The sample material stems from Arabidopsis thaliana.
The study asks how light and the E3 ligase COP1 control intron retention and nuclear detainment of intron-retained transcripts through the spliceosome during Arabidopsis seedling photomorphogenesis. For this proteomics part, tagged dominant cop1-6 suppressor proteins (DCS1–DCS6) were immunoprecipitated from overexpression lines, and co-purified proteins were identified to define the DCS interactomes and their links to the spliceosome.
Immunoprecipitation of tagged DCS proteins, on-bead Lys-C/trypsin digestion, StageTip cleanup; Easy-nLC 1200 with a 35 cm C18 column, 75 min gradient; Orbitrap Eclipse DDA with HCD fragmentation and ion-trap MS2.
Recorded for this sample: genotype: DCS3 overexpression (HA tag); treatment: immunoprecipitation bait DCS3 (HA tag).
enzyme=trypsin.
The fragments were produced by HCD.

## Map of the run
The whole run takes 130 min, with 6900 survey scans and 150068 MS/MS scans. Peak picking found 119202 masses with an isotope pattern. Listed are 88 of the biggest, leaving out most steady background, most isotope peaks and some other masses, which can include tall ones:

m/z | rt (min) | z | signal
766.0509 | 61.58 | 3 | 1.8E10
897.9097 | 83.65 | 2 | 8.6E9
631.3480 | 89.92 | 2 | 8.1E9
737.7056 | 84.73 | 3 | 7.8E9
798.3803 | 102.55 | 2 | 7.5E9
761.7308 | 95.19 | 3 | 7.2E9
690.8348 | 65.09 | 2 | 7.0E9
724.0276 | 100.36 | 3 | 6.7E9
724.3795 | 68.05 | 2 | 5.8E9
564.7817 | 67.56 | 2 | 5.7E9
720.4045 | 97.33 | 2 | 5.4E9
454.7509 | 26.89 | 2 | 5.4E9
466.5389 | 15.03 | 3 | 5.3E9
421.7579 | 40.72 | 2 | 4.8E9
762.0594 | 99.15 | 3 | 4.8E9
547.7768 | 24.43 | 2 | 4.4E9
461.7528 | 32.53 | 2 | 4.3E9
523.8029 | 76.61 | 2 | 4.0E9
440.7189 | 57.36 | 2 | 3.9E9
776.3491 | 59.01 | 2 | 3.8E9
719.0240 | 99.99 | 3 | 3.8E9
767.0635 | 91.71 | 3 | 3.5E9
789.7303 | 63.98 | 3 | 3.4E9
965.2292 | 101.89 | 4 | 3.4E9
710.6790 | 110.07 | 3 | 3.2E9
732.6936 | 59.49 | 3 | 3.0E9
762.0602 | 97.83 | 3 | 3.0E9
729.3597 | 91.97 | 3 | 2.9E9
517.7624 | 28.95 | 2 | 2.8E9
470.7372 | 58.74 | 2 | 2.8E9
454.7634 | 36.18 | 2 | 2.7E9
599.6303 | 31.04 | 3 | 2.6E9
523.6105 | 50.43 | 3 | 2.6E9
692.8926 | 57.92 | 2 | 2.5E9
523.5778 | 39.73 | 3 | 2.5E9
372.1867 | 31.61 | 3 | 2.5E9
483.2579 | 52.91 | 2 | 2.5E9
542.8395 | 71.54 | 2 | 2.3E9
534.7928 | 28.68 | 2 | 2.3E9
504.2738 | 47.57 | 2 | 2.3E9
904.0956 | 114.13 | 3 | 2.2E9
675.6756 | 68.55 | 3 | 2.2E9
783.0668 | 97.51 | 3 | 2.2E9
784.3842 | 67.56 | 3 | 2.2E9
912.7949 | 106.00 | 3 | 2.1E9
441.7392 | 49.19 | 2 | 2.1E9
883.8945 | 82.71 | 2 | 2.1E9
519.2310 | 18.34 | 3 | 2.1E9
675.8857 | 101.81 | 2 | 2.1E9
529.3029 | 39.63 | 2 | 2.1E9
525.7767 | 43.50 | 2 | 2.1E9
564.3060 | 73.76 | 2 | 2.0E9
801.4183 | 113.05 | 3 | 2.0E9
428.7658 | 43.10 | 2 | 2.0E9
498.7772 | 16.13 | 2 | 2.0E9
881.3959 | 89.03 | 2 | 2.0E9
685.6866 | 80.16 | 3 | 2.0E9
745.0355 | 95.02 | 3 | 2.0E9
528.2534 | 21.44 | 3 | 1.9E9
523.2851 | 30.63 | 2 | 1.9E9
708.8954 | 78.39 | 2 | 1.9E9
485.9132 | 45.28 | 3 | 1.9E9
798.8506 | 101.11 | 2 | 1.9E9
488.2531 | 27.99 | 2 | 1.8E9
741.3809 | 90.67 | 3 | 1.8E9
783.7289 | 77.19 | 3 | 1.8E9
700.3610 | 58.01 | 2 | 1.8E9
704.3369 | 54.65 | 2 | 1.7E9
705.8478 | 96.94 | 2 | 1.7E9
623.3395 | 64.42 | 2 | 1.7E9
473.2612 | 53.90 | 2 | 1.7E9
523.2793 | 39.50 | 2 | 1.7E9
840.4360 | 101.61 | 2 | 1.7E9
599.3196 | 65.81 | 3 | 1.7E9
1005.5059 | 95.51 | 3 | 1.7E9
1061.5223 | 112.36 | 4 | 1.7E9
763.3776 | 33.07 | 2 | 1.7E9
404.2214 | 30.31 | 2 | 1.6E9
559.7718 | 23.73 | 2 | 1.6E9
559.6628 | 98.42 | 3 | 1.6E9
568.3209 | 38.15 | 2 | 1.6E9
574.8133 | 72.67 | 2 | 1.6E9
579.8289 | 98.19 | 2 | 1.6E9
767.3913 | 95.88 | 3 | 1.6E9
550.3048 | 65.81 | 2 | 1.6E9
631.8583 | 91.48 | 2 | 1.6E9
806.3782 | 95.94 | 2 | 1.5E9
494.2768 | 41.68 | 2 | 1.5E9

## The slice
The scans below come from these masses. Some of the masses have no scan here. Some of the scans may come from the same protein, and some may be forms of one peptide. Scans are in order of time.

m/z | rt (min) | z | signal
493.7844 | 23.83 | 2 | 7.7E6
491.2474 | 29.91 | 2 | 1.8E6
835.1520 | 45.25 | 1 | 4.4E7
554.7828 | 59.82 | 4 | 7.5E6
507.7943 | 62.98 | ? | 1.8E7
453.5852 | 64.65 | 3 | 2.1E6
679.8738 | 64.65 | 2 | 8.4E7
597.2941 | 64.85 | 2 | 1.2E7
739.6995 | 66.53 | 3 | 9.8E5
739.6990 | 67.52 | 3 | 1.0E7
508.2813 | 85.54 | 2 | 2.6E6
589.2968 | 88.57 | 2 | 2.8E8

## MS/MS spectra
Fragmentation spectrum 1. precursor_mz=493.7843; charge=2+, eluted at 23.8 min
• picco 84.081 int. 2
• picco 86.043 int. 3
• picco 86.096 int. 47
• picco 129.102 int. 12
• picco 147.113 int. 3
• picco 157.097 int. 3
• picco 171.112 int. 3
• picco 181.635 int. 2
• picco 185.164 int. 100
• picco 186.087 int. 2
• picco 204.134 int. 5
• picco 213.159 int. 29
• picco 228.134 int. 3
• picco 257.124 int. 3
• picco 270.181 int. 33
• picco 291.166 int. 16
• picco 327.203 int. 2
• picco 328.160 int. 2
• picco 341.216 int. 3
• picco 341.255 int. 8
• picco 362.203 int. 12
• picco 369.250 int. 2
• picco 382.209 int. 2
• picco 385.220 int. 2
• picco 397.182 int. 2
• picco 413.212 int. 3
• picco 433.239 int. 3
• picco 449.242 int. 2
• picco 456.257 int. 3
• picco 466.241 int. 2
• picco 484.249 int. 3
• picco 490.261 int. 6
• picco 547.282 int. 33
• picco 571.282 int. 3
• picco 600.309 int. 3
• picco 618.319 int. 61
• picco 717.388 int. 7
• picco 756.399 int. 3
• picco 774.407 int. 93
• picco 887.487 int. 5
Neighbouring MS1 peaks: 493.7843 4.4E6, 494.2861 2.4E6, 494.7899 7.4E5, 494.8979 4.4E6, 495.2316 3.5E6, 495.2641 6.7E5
Candidates:
  VIGVAGGAASGK (prob. 99%)
Peak assignments:
84.081	immonium K-NH3
86.096	immonium L/I
129.102	y1-H2O
147.113	y1
157.097	int. GV
171.112	int. IG
185.164	a2
186.087	int. AGG
204.134	y2
213.159	b2
228.134	int. GVA
257.124	int. AGGA
270.181	b3
291.166	y3
341.216	int. IGVA
341.255	a4
362.203	y4
369.250	b4
433.239	y5
490.261	y6
547.282	y7
600.309	y8-H2O
618.319	y8
717.388	y9
756.399	y10-H2O
774.407	y10
887.487	y11

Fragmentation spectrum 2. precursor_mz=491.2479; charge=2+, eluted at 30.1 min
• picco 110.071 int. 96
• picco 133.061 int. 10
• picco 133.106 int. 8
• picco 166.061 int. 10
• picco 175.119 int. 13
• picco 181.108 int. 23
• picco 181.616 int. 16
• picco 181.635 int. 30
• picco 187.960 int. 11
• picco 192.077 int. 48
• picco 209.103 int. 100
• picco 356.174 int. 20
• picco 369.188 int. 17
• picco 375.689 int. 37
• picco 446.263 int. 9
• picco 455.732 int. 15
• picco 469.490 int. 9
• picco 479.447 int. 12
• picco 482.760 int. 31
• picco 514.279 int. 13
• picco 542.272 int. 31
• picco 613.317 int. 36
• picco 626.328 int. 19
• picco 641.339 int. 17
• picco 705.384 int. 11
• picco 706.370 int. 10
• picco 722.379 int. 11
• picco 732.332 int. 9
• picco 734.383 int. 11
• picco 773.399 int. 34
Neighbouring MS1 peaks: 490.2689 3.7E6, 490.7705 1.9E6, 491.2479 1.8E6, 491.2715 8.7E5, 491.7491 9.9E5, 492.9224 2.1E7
Candidates:
  AHFSGLHVN (prob. 99%)
Peak assignments:
110.071	immonium H
133.061	y1
181.108	a2
209.103	b2
356.174	b3
369.188	y3
375.689	b7++
455.732	y8++
613.317	b6
626.328	y6
773.399	y7

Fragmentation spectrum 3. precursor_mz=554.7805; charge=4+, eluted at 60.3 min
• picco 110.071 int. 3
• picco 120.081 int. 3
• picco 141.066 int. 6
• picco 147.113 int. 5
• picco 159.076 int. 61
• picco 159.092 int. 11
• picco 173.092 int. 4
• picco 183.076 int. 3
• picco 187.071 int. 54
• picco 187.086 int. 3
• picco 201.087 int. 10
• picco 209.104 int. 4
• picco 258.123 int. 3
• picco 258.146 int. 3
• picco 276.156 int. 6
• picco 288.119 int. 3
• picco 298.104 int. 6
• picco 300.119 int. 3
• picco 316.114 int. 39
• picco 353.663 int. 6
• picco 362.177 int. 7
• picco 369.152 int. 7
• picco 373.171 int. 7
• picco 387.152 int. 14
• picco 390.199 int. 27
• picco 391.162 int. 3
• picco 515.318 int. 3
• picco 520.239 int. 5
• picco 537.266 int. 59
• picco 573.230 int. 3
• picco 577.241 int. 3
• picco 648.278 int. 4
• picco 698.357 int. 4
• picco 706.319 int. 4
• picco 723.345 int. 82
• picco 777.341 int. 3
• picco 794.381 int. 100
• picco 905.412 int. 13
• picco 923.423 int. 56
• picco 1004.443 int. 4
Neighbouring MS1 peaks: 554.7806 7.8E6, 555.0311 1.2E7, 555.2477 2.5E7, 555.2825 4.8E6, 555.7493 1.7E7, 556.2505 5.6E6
Candidates: unknown

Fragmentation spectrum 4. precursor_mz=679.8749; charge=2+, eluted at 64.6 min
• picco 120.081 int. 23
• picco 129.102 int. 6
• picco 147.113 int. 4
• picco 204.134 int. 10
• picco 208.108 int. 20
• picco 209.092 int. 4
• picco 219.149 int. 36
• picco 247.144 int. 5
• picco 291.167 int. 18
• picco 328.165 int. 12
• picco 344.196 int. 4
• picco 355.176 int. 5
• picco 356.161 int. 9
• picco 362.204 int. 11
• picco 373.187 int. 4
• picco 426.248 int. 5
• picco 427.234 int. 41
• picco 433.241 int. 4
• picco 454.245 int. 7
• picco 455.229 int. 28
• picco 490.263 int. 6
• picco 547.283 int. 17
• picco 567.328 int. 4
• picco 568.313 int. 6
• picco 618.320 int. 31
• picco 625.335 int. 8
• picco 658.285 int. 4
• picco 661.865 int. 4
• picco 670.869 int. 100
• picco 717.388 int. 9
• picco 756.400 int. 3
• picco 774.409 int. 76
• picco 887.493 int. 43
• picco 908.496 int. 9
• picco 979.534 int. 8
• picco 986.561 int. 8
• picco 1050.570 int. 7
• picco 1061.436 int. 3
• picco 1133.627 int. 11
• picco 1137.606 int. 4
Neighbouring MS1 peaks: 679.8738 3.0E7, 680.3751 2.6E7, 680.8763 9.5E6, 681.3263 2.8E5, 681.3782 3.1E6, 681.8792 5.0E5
Compared with scan 1, the neutral mass is about 372.18 Da heavier. Recurring here: that scan's y4, y5, y6, y7, y8, y9, y10 and y11.
Candidates:
  QPFVIGVAGGAASGK (prob. 99%)
Peak assignments:
120.081	immonium F
129.102	y1-H2O
147.113	y1
204.134	y2
208.108	b2-H2O
209.092	b2-NH3
219.149	int. FV-CO
247.144	int. FV
291.167	y3
344.196	y4-H2O
355.176	b3-H2O
356.161	b3-NH3
362.204	y4
373.187	b3
433.241	y5
454.245	b4-H2O
455.229	b4-NH3
490.263	y6
547.283	y7
568.313	b5-NH3
618.320	y8
625.335	b6-NH3
670.869	precursor-H2O++
717.388	y9
756.400	y10-H2O
774.409	y10
887.493	y11
908.496	b10-H2O
979.534	b11-H2O
986.561	y12
1050.570	b12-H2O
1133.627	y13
1137.606	b13-H2O

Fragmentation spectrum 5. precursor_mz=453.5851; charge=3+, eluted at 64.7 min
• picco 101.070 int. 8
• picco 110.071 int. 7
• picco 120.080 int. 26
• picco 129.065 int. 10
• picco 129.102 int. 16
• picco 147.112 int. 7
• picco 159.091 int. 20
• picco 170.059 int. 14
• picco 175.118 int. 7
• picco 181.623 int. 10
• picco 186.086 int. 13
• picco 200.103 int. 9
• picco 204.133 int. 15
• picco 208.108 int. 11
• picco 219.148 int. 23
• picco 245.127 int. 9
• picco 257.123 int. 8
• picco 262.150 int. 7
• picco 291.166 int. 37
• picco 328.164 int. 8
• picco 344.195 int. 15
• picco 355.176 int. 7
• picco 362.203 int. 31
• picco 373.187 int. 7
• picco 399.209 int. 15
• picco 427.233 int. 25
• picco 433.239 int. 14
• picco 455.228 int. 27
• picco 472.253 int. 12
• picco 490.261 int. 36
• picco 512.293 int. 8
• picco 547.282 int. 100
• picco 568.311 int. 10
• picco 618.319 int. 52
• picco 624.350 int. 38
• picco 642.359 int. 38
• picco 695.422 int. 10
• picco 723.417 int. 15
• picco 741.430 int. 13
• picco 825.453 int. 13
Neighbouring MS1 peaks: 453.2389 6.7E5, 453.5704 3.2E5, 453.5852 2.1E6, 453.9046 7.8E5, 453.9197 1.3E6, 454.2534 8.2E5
The same neutral mass as scan 4, in a different charge state and at about the same time. The peaks in common include scan 4's y1, y2, y3, y4, y5, y6, y7 and y8.
Candidates:
  QPFVIGVAGGAASGK (prob. 99%)
Peak assignments:
101.070	a1
120.080	immonium F
129.065	int. AG
129.102	y1-H2O
147.112	y1
186.086	int. AGG
200.103	int. GAA
204.133	y2
208.108	b2-H2O
245.127	int. PF
257.123	int. AGGA
291.166	y3
344.195	y4-H2O
355.176	b3-H2O
362.203	y4
373.187	b3
433.239	y5
455.228	b4-NH3
472.253	b4
490.261	y6
547.282	y7
568.311	b5-NH3
618.319	y8
624.350	b6-H2O
642.359	b6
723.417	b7-H2O
741.430	b7

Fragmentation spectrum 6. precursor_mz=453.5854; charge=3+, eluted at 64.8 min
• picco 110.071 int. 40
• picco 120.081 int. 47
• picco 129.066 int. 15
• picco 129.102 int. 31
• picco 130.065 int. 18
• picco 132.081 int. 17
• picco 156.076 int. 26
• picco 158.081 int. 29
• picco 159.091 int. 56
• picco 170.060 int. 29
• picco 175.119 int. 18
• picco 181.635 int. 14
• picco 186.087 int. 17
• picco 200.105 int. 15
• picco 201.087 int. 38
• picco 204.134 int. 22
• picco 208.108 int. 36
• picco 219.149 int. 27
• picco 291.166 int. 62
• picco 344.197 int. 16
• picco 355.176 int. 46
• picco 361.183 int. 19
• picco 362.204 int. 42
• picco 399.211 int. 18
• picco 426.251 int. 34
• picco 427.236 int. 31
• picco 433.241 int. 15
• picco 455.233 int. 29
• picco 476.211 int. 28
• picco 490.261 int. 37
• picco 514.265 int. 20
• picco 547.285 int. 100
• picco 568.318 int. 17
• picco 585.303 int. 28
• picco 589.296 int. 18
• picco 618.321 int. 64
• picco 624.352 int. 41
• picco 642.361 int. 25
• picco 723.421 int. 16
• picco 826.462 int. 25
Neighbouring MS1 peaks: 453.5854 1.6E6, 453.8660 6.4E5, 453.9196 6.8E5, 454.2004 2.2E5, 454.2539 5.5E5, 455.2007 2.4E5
Same neutral mass as scan 4, in a different charge state and at about the same time. Shared peaks include that scan's y2, y3, y4, y5, y6, y7 and y8.
Candidates:
  QPFVIGVAGGAASGK (prob. 99%)
Peak assignments:
120.081	immonium F
129.066	int. AG
129.102	y1-H2O
186.087	int. AGG
200.105	int. GAA
204.134	y2
208.108	b2-H2O
291.166	y3
344.197	y4-H2O
355.176	b3-H2O
362.204	y4
433.241	y5
455.233	b4-NH3
490.261	y6
547.285	y7
568.318	b5-NH3
618.321	y8
624.352	b6-H2O
642.361	b6
723.421	b7-H2O

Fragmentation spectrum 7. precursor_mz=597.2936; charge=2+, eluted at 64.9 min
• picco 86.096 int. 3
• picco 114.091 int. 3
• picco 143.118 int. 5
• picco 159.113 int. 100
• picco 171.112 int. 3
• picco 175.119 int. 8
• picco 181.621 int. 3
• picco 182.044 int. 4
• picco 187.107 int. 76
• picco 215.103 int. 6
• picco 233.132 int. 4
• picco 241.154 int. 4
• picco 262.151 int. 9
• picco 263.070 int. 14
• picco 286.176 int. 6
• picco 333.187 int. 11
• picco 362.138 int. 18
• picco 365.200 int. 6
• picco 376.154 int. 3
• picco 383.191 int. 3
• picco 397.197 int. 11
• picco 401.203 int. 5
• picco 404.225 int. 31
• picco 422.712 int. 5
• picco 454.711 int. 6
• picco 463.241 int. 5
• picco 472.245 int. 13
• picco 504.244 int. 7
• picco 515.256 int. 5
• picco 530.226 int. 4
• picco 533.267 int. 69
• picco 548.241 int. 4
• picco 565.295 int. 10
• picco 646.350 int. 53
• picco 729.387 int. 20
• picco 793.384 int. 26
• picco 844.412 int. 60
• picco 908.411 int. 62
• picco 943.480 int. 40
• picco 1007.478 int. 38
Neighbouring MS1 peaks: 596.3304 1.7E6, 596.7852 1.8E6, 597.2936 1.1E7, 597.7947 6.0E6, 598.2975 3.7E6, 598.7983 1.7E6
Candidates:
  SVVDM[Oxidation]IEAASR (prob. 99%)
Peak assignments:
86.096	immonium L/I
159.113	a2
175.119	y1
187.107	b2
215.103	int. VD
262.151	y2
263.070	int. DM[Oxidation]
286.176	b3
333.187	y3
362.138	int. VDM[Oxidation]
365.200	y7-CH4SO++
376.154	int. DM[Oxidation]I
383.191	b4-H2O
397.197	y7++
401.203	b4
404.225	y4
422.712	y8-CH4SO++
454.711	y8++
472.245	y9-CH4SO++
504.244	y9++
515.256	y5-H2O
530.226	b5-H2O
533.267	y5
548.241	b5
565.295	precursor-CH4SO++
646.350	y6
729.387	y7-CH4SO
793.384	y7
844.412	y8-CH4SO
908.411	y8
943.480	y9-CH4SO
1007.478	y9

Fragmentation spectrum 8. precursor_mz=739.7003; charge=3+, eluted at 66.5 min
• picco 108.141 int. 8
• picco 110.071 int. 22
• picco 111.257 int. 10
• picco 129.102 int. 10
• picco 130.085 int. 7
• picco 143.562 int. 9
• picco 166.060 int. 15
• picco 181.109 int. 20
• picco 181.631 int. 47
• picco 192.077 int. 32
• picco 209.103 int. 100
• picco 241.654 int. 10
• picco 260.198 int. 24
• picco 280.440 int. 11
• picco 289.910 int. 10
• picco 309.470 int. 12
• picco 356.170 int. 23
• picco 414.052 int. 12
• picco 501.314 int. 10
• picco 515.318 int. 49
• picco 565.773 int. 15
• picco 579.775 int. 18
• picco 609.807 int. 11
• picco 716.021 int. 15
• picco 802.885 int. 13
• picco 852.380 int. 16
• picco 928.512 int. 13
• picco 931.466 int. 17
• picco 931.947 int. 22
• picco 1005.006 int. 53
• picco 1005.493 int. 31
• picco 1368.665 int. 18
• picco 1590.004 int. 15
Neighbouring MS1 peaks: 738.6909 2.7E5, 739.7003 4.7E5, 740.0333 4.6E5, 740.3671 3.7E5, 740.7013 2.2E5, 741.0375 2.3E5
Compared with scan 2, the neutral mass is about 1235.60 Da heavier. Shared peaks include that scan's b2 and b3. Shifted by that mass: that scan's y1 to 1368.665 (y13 here).
Candidates:
  AHFSGLHVN[Deamidated]GHMNGLEPSALK (prob. 85%)
Peak assignments:
110.071	immonium H
129.102	y1-H2O
130.085	y1-NH3
181.109	a2
209.103	b2
260.198	y2
356.170	b3
515.318	y5
579.775	b11++
716.021	y20+++
802.885	y15++
928.512	y9
931.466	y18++
1005.006	y19++
1368.665	y13

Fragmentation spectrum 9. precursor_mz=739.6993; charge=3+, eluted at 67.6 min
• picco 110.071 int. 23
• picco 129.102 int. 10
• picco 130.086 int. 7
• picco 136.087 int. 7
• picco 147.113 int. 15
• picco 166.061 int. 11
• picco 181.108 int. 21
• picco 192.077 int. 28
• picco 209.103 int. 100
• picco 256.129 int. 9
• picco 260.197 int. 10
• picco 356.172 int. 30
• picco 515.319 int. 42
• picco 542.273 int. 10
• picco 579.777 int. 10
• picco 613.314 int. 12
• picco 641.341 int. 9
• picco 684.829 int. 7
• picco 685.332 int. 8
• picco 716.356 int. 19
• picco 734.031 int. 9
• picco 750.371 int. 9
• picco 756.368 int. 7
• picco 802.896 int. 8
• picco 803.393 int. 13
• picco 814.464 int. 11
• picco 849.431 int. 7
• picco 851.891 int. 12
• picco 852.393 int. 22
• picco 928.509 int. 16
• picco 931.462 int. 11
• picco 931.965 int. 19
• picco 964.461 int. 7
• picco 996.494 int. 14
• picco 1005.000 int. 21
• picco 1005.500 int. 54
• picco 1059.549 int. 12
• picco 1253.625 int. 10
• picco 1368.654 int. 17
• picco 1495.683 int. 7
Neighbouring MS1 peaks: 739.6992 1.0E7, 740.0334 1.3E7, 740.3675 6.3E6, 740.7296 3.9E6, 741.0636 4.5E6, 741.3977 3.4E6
Same precursor as scan 8. Shared peaks include that scan's b11++, y2, y5, y9, y13, y15++, y18++ and y19++.
Candidates:
  AHFSGLHVN[Deamidated]GHMNGLEPSALK (prob. 99%)
Peak assignments:
110.071	immonium H
129.102	y1-H2O
130.086	y1-NH3
147.113	y1
181.108	a2
209.103	b2
256.129	int. PSA
260.197	y2
356.172	b3
515.319	y5
579.777	b11++
613.314	b6
684.829	y13++
685.332	y13++ isotope
734.031	precursor-NH3+++
750.371	b7
802.896	y15++
803.393	y15++ isotope
814.464	y8
849.431	b8
851.891	b16++
852.393	b16++ isotope
928.509	y9
931.462	y18++
931.965	y18++ isotope
964.461	b9
996.494	y19-NH3++
1005.000	y19++
1059.549	y10
1253.625	y12
1368.654	y13

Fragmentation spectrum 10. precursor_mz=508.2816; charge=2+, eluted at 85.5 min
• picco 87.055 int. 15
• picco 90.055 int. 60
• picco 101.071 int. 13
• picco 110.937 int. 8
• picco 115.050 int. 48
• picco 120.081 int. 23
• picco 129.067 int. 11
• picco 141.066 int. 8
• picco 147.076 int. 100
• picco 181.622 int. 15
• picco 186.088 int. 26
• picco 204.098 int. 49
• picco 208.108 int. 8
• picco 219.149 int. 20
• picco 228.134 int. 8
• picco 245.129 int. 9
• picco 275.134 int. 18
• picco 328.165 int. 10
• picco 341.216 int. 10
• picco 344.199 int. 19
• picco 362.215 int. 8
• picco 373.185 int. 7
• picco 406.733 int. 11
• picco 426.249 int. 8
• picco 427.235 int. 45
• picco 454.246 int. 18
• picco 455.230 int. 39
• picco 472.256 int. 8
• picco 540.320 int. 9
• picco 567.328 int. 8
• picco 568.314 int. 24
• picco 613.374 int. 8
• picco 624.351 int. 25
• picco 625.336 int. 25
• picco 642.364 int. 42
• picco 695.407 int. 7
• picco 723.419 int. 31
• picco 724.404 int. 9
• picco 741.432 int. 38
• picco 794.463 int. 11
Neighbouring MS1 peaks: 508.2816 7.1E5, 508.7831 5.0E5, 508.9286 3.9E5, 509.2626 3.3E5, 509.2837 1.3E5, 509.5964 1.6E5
Against scan 5, the neutral mass is about 343.18 Da lighter. Shared peaks include that scan's b3, b4, b6 and b7. Moved by the same mass: scan 5's y5 to 90.055 (y1 here), y6 to 147.076 (y2 here), y7 to 204.098 (y3 here), y8 to 275.134 (y4 here).
Candidates:
  QPFVIGVAGGA (prob. 99%)
Peak assignments:
87.055	int. GG-CO
90.055	y1
101.071	a1
115.050	int. GG
120.081	immonium F
129.067	y2-H2O
147.076	y2
186.088	y3-H2O
204.098	y3
208.108	b2-H2O
228.134	int. GVA
245.129	int. PF
275.134	y4
341.216	int. IGVA
344.199	int. PFV
373.185	b3
454.246	b4-H2O
455.230	b4-NH3
472.256	b4
567.328	b5-H2O
568.314	b5-NH3
613.374	int. PFVIGV
624.351	b6-H2O
625.336	b6-NH3
642.364	b6
723.419	b7-H2O
724.404	b7-NH3
741.432	b7
794.463	b8-H2O

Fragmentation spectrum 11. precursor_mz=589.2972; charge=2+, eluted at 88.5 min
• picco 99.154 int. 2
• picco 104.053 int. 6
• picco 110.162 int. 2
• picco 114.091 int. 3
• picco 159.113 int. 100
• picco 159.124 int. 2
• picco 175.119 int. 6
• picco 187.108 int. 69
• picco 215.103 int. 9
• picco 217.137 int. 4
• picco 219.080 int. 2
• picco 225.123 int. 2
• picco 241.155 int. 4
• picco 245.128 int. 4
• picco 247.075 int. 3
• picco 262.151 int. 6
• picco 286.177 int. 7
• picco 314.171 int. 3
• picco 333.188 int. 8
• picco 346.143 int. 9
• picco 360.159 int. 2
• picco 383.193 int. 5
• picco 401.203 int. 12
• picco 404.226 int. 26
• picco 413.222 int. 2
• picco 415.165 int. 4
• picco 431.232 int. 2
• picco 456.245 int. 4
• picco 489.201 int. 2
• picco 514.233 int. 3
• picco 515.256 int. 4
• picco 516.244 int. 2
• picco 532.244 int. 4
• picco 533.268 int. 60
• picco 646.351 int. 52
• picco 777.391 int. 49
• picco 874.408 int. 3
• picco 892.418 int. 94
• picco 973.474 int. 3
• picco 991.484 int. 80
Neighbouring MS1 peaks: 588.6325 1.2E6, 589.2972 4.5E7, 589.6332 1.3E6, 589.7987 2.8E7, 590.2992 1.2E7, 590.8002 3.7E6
Against scan 7, this peptide measures about 15.99 Da lighter. The peaks in common include that scan's b3, b4, y1, y2, y3, y4, y5 and y6. Shifted by that mass: that scan's b5 to 532.244, y7 to 777.391, y8 to 892.418, y9 to 991.484.
Candidates:
  SVVDMIEAASR (prob. 99%)
Peak assignments:
104.053	immonium M
159.113	a2
175.119	y1
187.108	b2
215.103	int. VD
219.080	int. DM-CO
245.128	y2-NH3
247.075	int. DM
262.151	y2
286.177	b3
314.171	int. VVD
333.188	y3
346.143	int. VDM
360.159	int. DMI
383.193	b4-H2O
401.203	b4
404.226	y4
489.201	int. DMIE
514.233	b5-H2O
515.256	y5-H2O
516.244	y5-NH3
532.244	b5
533.268	y5
646.351	y6
777.391	y7
874.408	y8-H2O
892.418	y8
973.474	y9-H2O
991.484	y9

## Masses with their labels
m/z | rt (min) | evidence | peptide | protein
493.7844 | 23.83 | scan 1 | VIGVAGGAASGK | UKL4 (or a close relative)
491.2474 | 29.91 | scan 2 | AHFSGLHVN | UKL4
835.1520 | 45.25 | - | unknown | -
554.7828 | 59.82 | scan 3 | unknown | -
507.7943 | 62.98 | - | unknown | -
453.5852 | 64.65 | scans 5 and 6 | QPFVIGVAGGAASGK | UKL4 (or a close relative)
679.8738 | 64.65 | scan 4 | QPFVIGVAGGAASGK | UKL4 (or a close relative)
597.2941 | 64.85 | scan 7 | SVVDM[Oxidation]IEAASR | UKL4
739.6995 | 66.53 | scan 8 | AHFSGLHVN[Deamidated]GHMNGLEPSALK | UKL4
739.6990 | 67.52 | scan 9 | AHFSGLHVN[Deamidated]GHMNGLEPSALK | UKL4
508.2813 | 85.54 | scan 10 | QPFVIGVAGGA | UKL4 (or a close relative)
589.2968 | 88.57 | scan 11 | SVVDMIEAASR | UKL4

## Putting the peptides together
- Scans 1, 2, 4, 5, 6, 7, 8, 9, 10 and 11: 6 peptides of Uridine kinase-like protein 4 (UKL4, O65583). These scans cover residues 5-36 and 48-62 of its 469 residues. 3 of the peptides could also come from a close relative.